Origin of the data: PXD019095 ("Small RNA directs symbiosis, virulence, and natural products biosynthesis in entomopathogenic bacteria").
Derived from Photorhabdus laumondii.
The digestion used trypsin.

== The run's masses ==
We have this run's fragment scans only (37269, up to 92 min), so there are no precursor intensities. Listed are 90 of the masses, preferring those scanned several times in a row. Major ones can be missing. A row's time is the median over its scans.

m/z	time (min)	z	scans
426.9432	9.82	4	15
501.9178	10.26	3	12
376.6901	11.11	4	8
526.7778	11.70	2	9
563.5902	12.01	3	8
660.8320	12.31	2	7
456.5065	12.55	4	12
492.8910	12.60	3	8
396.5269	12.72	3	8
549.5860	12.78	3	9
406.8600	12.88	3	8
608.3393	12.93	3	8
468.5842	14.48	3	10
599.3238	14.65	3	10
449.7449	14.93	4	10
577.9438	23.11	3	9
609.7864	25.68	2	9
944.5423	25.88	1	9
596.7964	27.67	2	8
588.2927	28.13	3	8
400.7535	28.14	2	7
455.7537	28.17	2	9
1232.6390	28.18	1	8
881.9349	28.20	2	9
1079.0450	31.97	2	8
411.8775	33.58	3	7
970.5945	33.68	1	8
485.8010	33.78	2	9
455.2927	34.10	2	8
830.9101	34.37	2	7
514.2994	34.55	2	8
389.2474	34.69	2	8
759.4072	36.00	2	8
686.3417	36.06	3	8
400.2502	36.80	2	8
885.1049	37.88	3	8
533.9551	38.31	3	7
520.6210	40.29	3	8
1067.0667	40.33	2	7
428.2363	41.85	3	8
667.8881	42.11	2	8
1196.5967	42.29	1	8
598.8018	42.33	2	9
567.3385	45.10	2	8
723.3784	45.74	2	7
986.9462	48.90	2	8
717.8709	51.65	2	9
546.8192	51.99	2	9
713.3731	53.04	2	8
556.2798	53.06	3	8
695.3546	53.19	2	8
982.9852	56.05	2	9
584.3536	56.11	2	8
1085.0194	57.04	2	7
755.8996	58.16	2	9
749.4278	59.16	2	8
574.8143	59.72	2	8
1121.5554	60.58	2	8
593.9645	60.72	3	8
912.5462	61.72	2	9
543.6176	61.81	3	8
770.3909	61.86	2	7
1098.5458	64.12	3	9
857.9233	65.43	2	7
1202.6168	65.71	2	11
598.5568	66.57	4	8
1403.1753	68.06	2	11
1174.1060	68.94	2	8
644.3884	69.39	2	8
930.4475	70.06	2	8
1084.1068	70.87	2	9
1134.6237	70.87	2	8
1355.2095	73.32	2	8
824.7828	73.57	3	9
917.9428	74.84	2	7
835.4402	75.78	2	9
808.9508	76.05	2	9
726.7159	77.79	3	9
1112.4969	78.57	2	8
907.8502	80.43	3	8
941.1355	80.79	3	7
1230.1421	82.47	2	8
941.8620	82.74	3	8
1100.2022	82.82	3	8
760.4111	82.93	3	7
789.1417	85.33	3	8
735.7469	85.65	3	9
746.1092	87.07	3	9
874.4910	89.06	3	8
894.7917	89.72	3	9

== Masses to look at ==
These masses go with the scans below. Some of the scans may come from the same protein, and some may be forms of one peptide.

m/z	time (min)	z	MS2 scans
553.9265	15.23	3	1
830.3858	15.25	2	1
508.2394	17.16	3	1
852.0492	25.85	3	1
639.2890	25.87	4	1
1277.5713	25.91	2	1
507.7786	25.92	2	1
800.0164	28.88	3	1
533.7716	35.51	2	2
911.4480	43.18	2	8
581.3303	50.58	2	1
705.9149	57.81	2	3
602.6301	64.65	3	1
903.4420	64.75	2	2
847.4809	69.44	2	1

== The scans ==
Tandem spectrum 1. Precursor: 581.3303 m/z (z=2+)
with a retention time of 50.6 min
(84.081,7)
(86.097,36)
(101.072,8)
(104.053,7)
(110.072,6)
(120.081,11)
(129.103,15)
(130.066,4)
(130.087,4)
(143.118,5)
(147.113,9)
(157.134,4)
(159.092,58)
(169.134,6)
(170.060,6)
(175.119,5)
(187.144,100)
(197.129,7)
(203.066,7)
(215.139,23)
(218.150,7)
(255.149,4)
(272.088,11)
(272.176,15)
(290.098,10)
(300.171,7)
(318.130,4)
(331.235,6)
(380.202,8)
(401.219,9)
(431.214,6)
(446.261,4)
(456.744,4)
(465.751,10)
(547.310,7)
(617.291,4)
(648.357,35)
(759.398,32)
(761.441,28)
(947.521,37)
Shortlist:
#1 TLWLTTDIAK: 99%
Protein: Biofilm formation regulator BssS (bssS, A0A6L9JKN9)
What each peak is: {"147.113": "y1", "218.150": "y2", "331.235": "y3", "446.261": "y4", "547.310": "y5", "648.357": "y6", "761.441": "y7", "947.521": "y8", "215.139": "b2", "401.219": "b3", "129.103": "y1-H2O", "130.087": "y1-NH3", "465.751": "y8-NH3^2", "197.129": "b2-H2O", "187.144": "a2", "272.176": "LW-CO internal", "300.171": "LW internal", "318.130": "TTD internal", "431.214": "LTTD internal", "84.081": "imm K-NH3", "86.097": "imm L/I", "159.092": "imm W"}

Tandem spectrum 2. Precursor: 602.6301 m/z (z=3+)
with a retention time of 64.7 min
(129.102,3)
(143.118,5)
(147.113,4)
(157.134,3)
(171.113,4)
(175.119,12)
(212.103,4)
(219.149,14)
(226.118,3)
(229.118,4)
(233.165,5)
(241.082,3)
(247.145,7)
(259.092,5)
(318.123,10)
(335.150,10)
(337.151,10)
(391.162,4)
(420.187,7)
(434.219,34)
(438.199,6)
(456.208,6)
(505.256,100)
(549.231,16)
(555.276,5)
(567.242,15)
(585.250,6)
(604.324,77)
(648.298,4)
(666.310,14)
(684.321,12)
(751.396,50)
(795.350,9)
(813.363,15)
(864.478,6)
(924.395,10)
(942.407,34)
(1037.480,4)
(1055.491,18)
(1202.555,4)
Shortlist:
#1 EPQTEVEELFVAVC(cam)R: 99%
Protein: Macrodomain Ori protein (GPY51_10090, A0A6L9JJ50)
What each peak is: {"175.119": "y1", "335.150": "y2", "434.219": "y3", "505.256": "y4", "604.324": "y5", "751.396": "y6", "864.478": "y7", "456.208": "b4", "585.250": "b5", "684.321": "b6", "813.363": "b7", "942.407": "b8", "1055.491": "b9", "1202.555": "b10", "318.123": "y2-NH3", "337.151": "b3-H2O", "438.199": "b4-H2O", "567.242": "b5-H2O", "666.310": "b6-H2O", "795.350": "b7-H2O", "924.395": "b8-H2O", "1037.480": "b9-H2O", "143.118": "VA-CO internal", "171.113": "VA internal", "219.149": "FV-CO internal", "226.118": "PQ internal", "229.118": "EV internal", "241.082": "EE-H2O internal", "247.145": "FV internal", "259.092": "EE internal", "555.276": "PQTEV internal"}

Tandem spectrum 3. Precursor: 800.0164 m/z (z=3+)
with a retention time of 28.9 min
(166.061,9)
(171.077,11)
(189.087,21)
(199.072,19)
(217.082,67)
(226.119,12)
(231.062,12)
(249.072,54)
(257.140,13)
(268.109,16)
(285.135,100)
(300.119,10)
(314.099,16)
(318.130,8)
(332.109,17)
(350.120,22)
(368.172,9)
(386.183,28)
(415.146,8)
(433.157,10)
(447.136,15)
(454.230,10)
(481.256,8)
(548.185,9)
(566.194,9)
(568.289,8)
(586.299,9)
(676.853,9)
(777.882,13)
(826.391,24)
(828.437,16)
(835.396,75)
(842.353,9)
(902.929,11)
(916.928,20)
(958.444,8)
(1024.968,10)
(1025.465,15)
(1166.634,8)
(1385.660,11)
Shortlist:
#1 FHTLSGGKPQIDASDDYTDTDD: 99%
Protein: Macrodomain Ori protein (GPY51_10090, A0A6L9JJ50)
What each peak is: {"249.072": "y2", "350.120": "y3", "566.194": "y5", "285.135": "b2", "386.183": "b3", "586.299": "b5", "828.437": "b8", "1166.634": "b11", "676.853": "b13^2", "777.882": "b15^2", "835.396": "b16^2", "916.928": "b17^2", "1024.968": "b19^2", "231.062": "y2-H2O", "332.109": "y3-H2O", "447.136": "y4-H2O", "548.185": "y5-H2O", "368.172": "b3-H2O", "481.256": "b4-H2O", "568.289": "b5-H2O", "826.391": "b16-H2O^2", "958.444": "b18-H2O^2", "257.140": "a2", "189.087": "TD-CO internal", "199.072": "TD-H2O internal", "217.082": "TD internal", "226.119": "PQ internal", "300.119": "TDT-H2O internal", "318.130": "TDT internal", "433.157": "TDTD internal", "454.230": "PQID internal", "1025.465": "b19^2 iso1"}

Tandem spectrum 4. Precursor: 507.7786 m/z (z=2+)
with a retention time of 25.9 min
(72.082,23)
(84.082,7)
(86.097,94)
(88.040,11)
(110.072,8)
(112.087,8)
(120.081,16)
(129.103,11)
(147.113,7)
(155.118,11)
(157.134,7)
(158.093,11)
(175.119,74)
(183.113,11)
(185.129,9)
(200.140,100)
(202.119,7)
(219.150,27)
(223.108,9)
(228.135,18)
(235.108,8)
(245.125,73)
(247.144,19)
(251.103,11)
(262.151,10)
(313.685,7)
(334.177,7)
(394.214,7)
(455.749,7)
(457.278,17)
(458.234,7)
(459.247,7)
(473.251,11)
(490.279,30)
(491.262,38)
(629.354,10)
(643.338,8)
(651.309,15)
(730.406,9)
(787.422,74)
Shortlist:
#1 NIGTGLHFR: 99%
Protein: UDP-4-amino-4-deoxy-L-arabinose--oxoglutarate aminotransferase (arnB, Q7N3Q5)
What each peak is: {"175.119": "y1", "459.247": "y3", "629.354": "y5", "730.406": "y6", "787.422": "y7", "394.214": "y7^2", "228.135": "b2", "158.093": "y1-NH3", "200.140": "a2", "86.097": "imm L/I", "110.072": "imm H", "112.087": "imm R-NH3", "120.081": "imm F"}

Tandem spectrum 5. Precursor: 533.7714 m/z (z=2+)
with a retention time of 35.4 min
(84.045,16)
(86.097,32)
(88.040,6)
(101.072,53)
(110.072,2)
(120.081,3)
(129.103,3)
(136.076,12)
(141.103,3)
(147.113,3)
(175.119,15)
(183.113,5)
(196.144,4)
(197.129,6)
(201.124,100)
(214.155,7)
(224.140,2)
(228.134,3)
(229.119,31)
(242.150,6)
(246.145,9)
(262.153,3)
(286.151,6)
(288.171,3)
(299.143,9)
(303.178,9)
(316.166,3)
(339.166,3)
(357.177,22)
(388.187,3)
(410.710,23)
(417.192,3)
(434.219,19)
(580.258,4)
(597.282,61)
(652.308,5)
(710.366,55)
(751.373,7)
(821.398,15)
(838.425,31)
Shortlist:
#1 DLQIYMQR: 99%
Protein: Stringent starvation protein A (sspA, A0A6L9JJN5)
What each peak is: {"175.119": "y1", "303.178": "y2", "434.219": "y3", "597.282": "y4", "299.143": "y4^2", "710.366": "y5", "838.425": "y6", "229.119": "b2", "357.177": "b3", "286.151": "y2-NH3", "417.192": "y3-NH3", "580.258": "y4-NH3", "821.398": "y6-NH3", "339.166": "b3-H2O", "88.040": "a1", "201.124": "a2", "214.155": "LQ-CO internal", "242.150": "LQ internal", "84.045": "imm Q-NH3", "86.097": "imm L/I", "101.072": "imm Q", "136.076": "imm Y"}

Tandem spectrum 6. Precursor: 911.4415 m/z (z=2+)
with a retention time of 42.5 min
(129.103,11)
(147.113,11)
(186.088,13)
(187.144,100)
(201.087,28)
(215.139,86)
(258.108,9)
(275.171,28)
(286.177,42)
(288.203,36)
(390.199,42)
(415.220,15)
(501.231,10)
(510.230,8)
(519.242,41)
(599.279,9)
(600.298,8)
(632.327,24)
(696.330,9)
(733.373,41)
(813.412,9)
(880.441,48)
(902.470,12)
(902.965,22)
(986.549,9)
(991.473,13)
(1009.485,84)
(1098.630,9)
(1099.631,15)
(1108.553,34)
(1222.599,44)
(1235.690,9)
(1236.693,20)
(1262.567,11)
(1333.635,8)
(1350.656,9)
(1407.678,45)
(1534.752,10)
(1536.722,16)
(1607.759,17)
Shortlist: unknown

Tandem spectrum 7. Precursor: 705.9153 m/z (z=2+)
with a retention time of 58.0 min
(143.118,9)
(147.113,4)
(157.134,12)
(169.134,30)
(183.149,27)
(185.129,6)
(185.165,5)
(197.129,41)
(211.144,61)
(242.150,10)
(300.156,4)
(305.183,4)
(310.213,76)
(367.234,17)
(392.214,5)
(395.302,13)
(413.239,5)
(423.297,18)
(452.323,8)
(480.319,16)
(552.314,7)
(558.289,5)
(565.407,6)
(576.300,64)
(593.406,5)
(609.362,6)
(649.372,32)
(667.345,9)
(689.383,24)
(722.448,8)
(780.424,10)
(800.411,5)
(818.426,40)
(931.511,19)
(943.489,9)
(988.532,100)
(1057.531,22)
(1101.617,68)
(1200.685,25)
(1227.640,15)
Shortlist:
#1 LPVLGIELPSSGTK: 99%
Protein: Stringent starvation protein A (sspA, A0A6L9JJN5)
What each peak is: {"147.113": "y1", "305.183": "y3", "392.214": "y4", "576.300": "y6", "689.383": "y7", "818.426": "y8", "931.511": "y9", "988.532": "y10", "1101.617": "y11", "1200.685": "y12", "649.372": "y13^2", "211.144": "b2", "310.213": "b3", "423.297": "b4", "480.319": "b5", "593.406": "b6", "722.448": "b7", "558.289": "y6-H2O", "800.411": "y8-H2O", "183.149": "a2", "395.302": "a4", "452.323": "a5", "565.407": "a6", "169.134": "PV-CO internal", "197.129": "PV internal", "300.156": "GIE internal", "367.234": "PVLG internal", "413.239": "LGIE internal", "609.362": "PVLGIE internal"}

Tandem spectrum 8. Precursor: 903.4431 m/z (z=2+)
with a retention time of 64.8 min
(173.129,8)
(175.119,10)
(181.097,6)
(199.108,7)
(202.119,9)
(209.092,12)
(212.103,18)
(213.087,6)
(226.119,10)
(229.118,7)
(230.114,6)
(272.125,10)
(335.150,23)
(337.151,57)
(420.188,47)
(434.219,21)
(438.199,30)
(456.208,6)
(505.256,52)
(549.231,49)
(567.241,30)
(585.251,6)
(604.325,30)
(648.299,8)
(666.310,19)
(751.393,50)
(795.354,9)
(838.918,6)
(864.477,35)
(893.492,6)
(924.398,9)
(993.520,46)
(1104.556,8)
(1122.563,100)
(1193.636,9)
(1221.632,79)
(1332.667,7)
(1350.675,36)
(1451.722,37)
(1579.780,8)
The same neutral mass as scan 2, at another charge and at about the same time. Recurring here: scan 2's b5, y1, y2, y3, y4, y5, y6 and y7.
Shortlist:
#1 EPQTEVEELFVAVC(cam)R: 99%
Protein: Macrodomain Ori protein (GPY51_10090, A0A6L9JJ50)
What each peak is: {"175.119": "y1", "335.150": "y2", "434.219": "y3", "505.256": "y4", "604.325": "y5", "751.393": "y6", "864.477": "y7", "993.520": "y8", "1122.563": "y9", "1221.632": "y10", "1350.675": "y11", "1451.722": "y12", "1579.780": "y13", "838.918": "y14^2", "456.208": "b4", "585.251": "b5", "1104.556": "y9-H2O", "1332.667": "y11-H2O", "209.092": "b2-H2O", "337.151": "b3-H2O", "438.199": "b4-H2O", "567.241": "b5-H2O", "666.310": "b6-H2O", "795.354": "b7-H2O", "924.398": "b8-H2O", "199.108": "a2", "202.119": "QT-CO internal", "212.103": "QT-H2O internal", "226.119": "PQ internal", "229.118": "EV internal", "230.114": "QT internal"}

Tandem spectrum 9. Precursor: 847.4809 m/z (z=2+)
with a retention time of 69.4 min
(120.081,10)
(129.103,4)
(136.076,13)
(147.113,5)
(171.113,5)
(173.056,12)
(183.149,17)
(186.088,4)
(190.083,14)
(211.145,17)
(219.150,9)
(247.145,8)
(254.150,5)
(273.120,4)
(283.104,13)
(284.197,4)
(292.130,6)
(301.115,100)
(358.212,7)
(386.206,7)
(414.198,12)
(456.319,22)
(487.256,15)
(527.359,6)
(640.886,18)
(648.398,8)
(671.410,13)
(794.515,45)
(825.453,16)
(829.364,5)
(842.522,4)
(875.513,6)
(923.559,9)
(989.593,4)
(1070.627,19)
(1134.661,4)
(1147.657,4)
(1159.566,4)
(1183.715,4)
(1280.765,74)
Shortlist: unknown

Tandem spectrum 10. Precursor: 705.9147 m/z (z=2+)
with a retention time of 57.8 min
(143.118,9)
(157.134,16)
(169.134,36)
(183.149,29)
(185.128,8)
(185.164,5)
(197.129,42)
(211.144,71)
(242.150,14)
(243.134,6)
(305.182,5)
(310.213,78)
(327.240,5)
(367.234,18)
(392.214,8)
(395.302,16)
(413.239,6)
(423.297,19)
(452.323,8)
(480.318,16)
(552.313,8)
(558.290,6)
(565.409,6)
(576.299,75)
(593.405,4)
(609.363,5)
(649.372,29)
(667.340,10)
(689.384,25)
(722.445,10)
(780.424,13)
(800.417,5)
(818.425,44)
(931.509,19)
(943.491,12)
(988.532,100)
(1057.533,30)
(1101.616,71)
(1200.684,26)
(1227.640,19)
Same precursor as scan 7 and at about the same time. Recurring here: scan 7's y6, y7, y8, y9, y10, y11, y12 and y13^2.
Shortlist:
#1 LPVLGIELPSSGTK: 99%
Protein: Stringent starvation protein A (sspA, A0A6L9JJN5)
What each peak is: {"305.182": "y3", "392.214": "y4", "576.299": "y6", "689.384": "y7", "818.425": "y8", "931.509": "y9", "988.532": "y10", "1101.616": "y11", "1200.684": "y12", "649.372": "y13^2", "211.144": "b2", "310.213": "b3", "423.297": "b4", "480.318": "b5", "593.405": "b6", "722.445": "b7", "558.290": "y6-H2O", "800.417": "y8-H2O", "183.149": "a2", "395.302": "a4", "452.323": "a5", "565.409": "a6", "169.134": "PV-CO internal", "197.129": "PV internal", "243.134": "IE internal", "367.234": "PVLG internal", "413.239": "LGIE internal", "609.363": "PVLGIE internal"}

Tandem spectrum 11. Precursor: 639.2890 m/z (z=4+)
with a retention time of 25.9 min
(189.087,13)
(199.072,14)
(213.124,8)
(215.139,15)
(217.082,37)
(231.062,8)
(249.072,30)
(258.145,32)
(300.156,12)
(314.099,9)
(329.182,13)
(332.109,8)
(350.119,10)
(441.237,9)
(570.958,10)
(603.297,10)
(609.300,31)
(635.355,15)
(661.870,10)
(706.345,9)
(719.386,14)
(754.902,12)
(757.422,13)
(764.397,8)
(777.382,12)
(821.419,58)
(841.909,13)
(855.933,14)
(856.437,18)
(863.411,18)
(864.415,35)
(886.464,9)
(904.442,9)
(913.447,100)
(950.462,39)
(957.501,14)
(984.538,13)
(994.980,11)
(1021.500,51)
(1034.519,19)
Compared with scan 3, the neutral mass is about 156.10 Da heavier. The peaks in common include scan 3's y2 and y3. Shifted by that mass, divided by the ion's charge: that scan's b2 to 441.237 (b3 here), b8 to 984.538 (b9 here), b13^2 to 754.902 (b14^2 here), b15^2 to 855.933 (b16^2 here), b16^2 to 913.447 (b17^2 here).
Shortlist:
#1 RFHTLSGGKPQIDASDDYTDTDD: 99%
Protein: Macrodomain Ori protein (GPY51_10090, A0A6L9JJ50)
What each peak is: {"249.072": "y2", "350.119": "y3", "441.237": "b3", "856.437": "b8", "984.538": "b9", "661.870": "b12^2", "719.386": "b13^2", "754.902": "b14^2", "855.933": "b16^2", "570.958": "b16^3", "913.447": "b17^2", "609.300": "b17^3", "994.980": "b18^2", "231.062": "y2-H2O", "332.109": "y3-H2O", "904.442": "b17-H2O^2", "300.156": "IDA internal"}
Likely co-fragmented peptide: SAVAEGETLVM(ox)R (2+, m/z 639.82): b3 258.145, b4 329.182, y5 635.355, y6 764.397, y7 821.419, y8 950.462, b10 957.501, y9 1021.500

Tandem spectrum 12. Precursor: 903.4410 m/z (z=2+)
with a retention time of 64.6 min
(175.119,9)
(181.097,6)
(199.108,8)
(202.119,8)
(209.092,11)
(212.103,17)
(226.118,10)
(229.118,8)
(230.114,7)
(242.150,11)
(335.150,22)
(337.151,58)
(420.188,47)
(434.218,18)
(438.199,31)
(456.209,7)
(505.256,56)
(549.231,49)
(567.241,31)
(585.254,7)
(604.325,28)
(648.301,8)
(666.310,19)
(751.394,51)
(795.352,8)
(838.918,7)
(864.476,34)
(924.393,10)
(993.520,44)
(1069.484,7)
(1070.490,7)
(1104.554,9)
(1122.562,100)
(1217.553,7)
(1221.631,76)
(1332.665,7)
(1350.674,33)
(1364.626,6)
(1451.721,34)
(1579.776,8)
Same neutral mass as scan 2, in a different charge state and at about the same time. The peaks in common include scan 2's b5, y1, y2, y3, y4, y5, y6 and y7.
Shortlist:
#1 EPQTEVEELFVAVC(cam)R: 99%
Protein: Macrodomain Ori protein (GPY51_10090, A0A6L9JJ50)
What each peak is: {"175.119": "y1", "335.150": "y2", "434.218": "y3", "505.256": "y4", "604.325": "y5", "751.394": "y6", "864.476": "y7", "993.520": "y8", "1122.562": "y9", "1221.631": "y10", "1350.674": "y11", "1451.721": "y12", "1579.776": "y13", "838.918": "y14^2", "456.209": "b4", "585.254": "b5", "1104.554": "y9-H2O", "1332.665": "y11-H2O", "209.092": "b2-H2O", "337.151": "b3-H2O", "438.199": "b4-H2O", "567.241": "b5-H2O", "666.310": "b6-H2O", "795.352": "b7-H2O", "924.393": "b8-H2O", "199.108": "a2", "202.119": "QT-CO internal", "212.103": "QT-H2O internal", "226.118": "PQ internal", "229.118": "EV internal", "230.114": "QT internal"}

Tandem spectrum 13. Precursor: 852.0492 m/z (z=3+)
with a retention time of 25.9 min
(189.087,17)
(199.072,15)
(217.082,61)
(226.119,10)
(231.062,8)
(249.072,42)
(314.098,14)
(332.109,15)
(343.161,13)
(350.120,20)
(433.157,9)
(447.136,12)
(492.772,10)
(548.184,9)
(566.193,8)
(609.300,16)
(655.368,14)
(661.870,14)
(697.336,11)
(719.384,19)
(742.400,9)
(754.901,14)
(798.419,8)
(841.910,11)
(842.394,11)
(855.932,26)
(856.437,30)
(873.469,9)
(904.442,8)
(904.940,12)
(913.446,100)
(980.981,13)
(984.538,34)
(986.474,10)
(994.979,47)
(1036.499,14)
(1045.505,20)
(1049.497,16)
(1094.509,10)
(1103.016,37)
Same neutral mass as scan 11, at another charge and at about the same time. The peaks in common include scan 11's b12^2, b13^2, b14^2, b16^2, b17^2, b18^2, y2 and y3.
Shortlist:
#1 RFHTLSGGKPQIDASDDYTDTDD: 99%
Protein: Macrodomain Ori protein (GPY51_10090, A0A6L9JJ50)
What each peak is: {"249.072": "y2", "350.120": "y3", "566.193": "y5", "655.368": "b5", "742.400": "b6", "856.437": "b8", "984.538": "b9", "492.772": "b9^2", "661.870": "b12^2", "719.384": "b13^2", "754.901": "b14^2", "798.419": "b15^2", "855.932": "b16^2", "913.446": "b17^2", "994.979": "b18^2", "1045.505": "b19^2", "1103.016": "b20^2", "231.062": "y2-H2O", "332.109": "y3-H2O", "447.136": "y4-H2O", "548.184": "y5-H2O", "904.442": "b17-H2O^2", "904.940": "b17-NH3^2", "1036.499": "b19-H2O^2", "1094.509": "b20-NH3^2", "189.087": "TD-CO internal", "199.072": "TD-H2O internal", "217.082": "TD internal", "226.119": "PQ internal", "433.157": "TDTD internal"}

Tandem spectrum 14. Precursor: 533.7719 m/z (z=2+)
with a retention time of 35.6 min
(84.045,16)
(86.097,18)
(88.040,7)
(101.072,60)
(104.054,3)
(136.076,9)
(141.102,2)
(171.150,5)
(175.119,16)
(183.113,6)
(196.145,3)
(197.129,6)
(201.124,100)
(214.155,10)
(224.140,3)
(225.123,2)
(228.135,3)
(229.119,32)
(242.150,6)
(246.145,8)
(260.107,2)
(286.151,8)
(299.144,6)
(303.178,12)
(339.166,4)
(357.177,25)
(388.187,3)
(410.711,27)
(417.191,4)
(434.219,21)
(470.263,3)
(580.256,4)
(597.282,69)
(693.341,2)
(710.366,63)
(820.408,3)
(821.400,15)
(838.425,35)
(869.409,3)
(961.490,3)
The same precursor as scan 5 and at about the same time. Recurring here: scan 5's b3, y1, y2, y3, y4, y4^2, y5 and y6.
Shortlist:
#1 DLQIYMQR: 99%
Protein: Stringent starvation protein A (sspA, A0A6L9JJN5)
What each peak is: {"175.119": "y1", "303.178": "y2", "434.219": "y3", "597.282": "y4", "299.144": "y4^2", "710.366": "y5", "838.425": "y6", "229.119": "b2", "357.177": "b3", "470.263": "b4", "286.151": "y2-NH3", "417.191": "y3-NH3", "580.256": "y4-NH3", "693.341": "y5-NH3", "821.400": "y6-NH3", "339.166": "b3-H2O", "88.040": "a1", "201.124": "a2", "214.155": "LQ-CO internal", "242.150": "LQ internal", "260.107": "MQ internal", "84.045": "imm Q-NH3", "86.097": "imm L/I", "101.072": "imm Q", "104.054": "imm M", "136.076": "imm Y"}

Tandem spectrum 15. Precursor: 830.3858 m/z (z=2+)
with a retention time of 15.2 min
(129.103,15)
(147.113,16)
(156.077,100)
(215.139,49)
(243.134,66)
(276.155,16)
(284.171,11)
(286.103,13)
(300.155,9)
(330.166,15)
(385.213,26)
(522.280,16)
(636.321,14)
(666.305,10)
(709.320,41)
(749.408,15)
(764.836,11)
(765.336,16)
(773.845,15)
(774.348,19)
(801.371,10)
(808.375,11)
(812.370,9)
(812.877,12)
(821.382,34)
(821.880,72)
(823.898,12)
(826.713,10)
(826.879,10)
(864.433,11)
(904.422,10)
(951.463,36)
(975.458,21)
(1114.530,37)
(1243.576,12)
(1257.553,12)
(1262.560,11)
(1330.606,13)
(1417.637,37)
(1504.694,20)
Shortlist:
#1 IESSEYSDLNHTKH: 99%
Protein: Biofilm formation regulator BssS (bssS, A0A6L9JKN9)
What each peak is: {"156.077": "y1", "284.171": "y2", "522.280": "y4", "636.321": "y5", "749.408": "y6", "864.433": "y7", "951.463": "y8", "1114.530": "y9", "1243.576": "y10", "1330.606": "y11", "1417.637": "y12", "773.845": "y13^2", "243.134": "b2", "330.166": "b3", "1504.694": "b13", "764.836": "y13-H2O^2", "765.336": "y13-NH3^2", "1257.553": "b11-H2O", "215.139": "a2", "821.382": "p-H2O^2", "821.880": "p-NH3^2", "774.348": "y13^2 iso1"}

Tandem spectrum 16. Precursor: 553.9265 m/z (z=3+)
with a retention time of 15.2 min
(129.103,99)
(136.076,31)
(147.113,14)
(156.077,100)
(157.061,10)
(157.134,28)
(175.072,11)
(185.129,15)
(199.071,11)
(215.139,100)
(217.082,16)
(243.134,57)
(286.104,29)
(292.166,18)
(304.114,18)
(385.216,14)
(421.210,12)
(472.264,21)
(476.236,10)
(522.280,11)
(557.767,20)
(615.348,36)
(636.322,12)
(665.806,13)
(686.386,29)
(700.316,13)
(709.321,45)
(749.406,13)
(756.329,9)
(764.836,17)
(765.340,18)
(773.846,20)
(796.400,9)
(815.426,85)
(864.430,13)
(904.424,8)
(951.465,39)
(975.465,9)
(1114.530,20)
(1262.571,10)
The same neutral mass as scan 15, at another charge and at about the same time. The peaks in common include scan 15's y1, y4, y5, y6, y7, y8, y9 and y13^2.
Shortlist:
#1 IESSEYSDLNHTKH: 99%
Protein: Biofilm formation regulator BssS (bssS, A0A6L9JKN9)
What each peak is: {"156.077": "y1", "385.216": "y3", "522.280": "y4", "636.322": "y5", "749.406": "y6", "864.430": "y7", "951.465": "y8", "476.236": "y8^2", "1114.530": "y9", "557.767": "y9^2", "665.806": "y11^2", "773.846": "y13^2", "243.134": "b2", "700.316": "y12-H2O^2", "764.836": "y13-H2O^2", "215.139": "a2", "157.061": "SS-H2O internal", "175.072": "SS internal", "199.071": "ES-H2O internal", "217.082": "ES internal", "286.104": "ESS-H2O internal", "304.114": "ESS internal", "136.076": "imm Y", "765.340": "y13-H2O^2 iso1"}
Likely co-fragmented peptide: YKEAPEITR (2+, m/z 553.80): b2 292.166, b3 421.210, y5 615.348, y6 686.386, y7 815.426

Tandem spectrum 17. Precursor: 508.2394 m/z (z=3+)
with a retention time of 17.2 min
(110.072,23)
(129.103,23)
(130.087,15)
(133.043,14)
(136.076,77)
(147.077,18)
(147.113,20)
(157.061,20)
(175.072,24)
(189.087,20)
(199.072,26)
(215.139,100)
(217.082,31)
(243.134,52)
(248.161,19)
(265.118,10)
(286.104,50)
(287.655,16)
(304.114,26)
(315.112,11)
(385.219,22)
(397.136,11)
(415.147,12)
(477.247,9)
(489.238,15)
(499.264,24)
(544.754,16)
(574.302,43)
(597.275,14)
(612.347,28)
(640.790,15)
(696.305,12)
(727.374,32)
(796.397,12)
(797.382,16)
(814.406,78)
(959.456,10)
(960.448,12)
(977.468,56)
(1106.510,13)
Relative to scan 15, the neutral mass is about 137.06 Da lighter. The peaks in common include scan 15's b2. Shifted by that mass: that scan's y2 to 147.113 (y1 here), y4 to 385.219 (y3 here), y5 to 499.264 (y4 here), y6 to 612.347 (y5 here), y7 to 727.374 (y6 here).
Shortlist:
#1 IESSEYSDLNHTK: 99%
Protein: Biofilm formation regulator BssS (bssS, A0A6L9JKN9)
What each peak is: {"147.113": "y1", "248.161": "y2", "385.219": "y3", "499.264": "y4", "612.347": "y5", "727.374": "y6", "814.406": "y7", "977.468": "y8", "489.238": "y8^2", "1106.510": "y9", "597.275": "y10^2", "640.790": "y11^2", "243.134": "b2", "129.103": "y1-H2O", "130.087": "y1-NH3", "796.397": "y7-H2O", "797.382": "y7-NH3", "959.456": "y8-H2O", "960.448": "y8-NH3", "544.754": "y9-H2O^2", "696.305": "y12-H2O^2", "215.139": "a2", "147.077": "SS-CO internal", "157.061": "SS-H2O internal", "175.072": "SS internal", "189.087": "ES-CO internal", "199.072": "ES-H2O internal", "217.082": "ES internal", "286.104": "ESS-H2O internal", "304.114": "ESS internal", "110.072": "imm H", "136.076": "imm Y"}

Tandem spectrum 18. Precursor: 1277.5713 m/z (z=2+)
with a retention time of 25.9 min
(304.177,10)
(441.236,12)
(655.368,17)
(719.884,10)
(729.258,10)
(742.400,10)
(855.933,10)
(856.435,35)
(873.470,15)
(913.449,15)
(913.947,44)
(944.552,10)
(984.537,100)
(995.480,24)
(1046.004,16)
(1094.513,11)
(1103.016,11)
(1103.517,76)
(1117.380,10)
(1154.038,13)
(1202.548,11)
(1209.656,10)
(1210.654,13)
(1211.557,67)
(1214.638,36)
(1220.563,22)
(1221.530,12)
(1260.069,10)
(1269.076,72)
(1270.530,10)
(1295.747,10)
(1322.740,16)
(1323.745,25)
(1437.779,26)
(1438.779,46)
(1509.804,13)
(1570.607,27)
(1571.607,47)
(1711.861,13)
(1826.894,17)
Same neutral mass as scan 11, in a different charge state and at about the same time. Recurring here: that scan's b3, b8, b9, b16^2 and b17^2.
Shortlist:
#1 RFHTLSGGKPQIDASDDYTDTDD: 99%
Protein: Macrodomain Ori protein (GPY51_10090, A0A6L9JJ50)
What each peak is: {"729.258": "y6", "1117.380": "y10", "1570.607": "y14", "304.177": "b2", "441.236": "b3", "655.368": "b5", "742.400": "b6", "856.435": "b8", "984.537": "b9", "1209.656": "b11", "1322.740": "b12", "855.933": "b16^2", "913.449": "b17^2", "1103.016": "b20^2", "1094.513": "b20-NH3^2", "1202.548": "b22-NH3^2", "1210.654": "b11 iso1", "1323.745": "b12 iso1", "1571.607": "y14 iso1"}

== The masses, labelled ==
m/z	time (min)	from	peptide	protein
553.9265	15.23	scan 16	IESSEYSDLNHTKH	bssS
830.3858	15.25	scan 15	IESSEYSDLNHTKH	bssS
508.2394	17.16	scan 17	IESSEYSDLNHTK	bssS
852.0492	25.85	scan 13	RFHTLSGGKPQIDASDDYTDTDD	Macrodomain Ori protein (A0A6L9JJ50)
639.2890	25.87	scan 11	RFHTLSGGKPQIDASDDYTDTDD	Macrodomain Ori protein (A0A6L9JJ50)
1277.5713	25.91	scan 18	RFHTLSGGKPQIDASDDYTDTDD	Macrodomain Ori protein (A0A6L9JJ50)
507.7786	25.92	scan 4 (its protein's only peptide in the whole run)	NIGTGLHFR	arnB (rests on one peptide)
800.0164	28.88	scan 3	FHTLSGGKPQIDASDDYTDTDD	Macrodomain Ori protein (A0A6L9JJ50)
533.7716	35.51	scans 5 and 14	DLQIYMQR	sspA
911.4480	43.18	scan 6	not assigned	-
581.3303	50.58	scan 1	TLWLTTDIAK	bssS
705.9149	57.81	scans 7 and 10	LPVLGIELPSSGTK	sspA
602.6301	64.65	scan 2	EPQTEVEELFVAVC(cam)R	Macrodomain Ori protein (A0A6L9JJ50)
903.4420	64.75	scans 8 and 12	EPQTEVEELFVAVC(cam)R	Macrodomain Ori protein (A0A6L9JJ50)
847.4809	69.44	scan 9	not assigned	-

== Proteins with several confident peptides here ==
- Scans 1, 15, 16 and 17: 3 peptides of Biofilm formation regulator BssS (bssS, A0A6L9JKN9). These scans cover residues 49-58 and 71-84 of its 84 residues.
- Scans 2, 3, 8, 11, 12, 13 and 18: 3 peptides of Macrodomain Ori protein (GPY51_10090, A0A6L9JJ50). These scans cover residues 51-65 and 90-112 of its 112 residues.
- Scans 5, 7, 10 and 14: 2 peptides of Stringent starvation protein A (sspA, A0A6L9JJN5). These scans cover residues 168-189 of its 213 residues.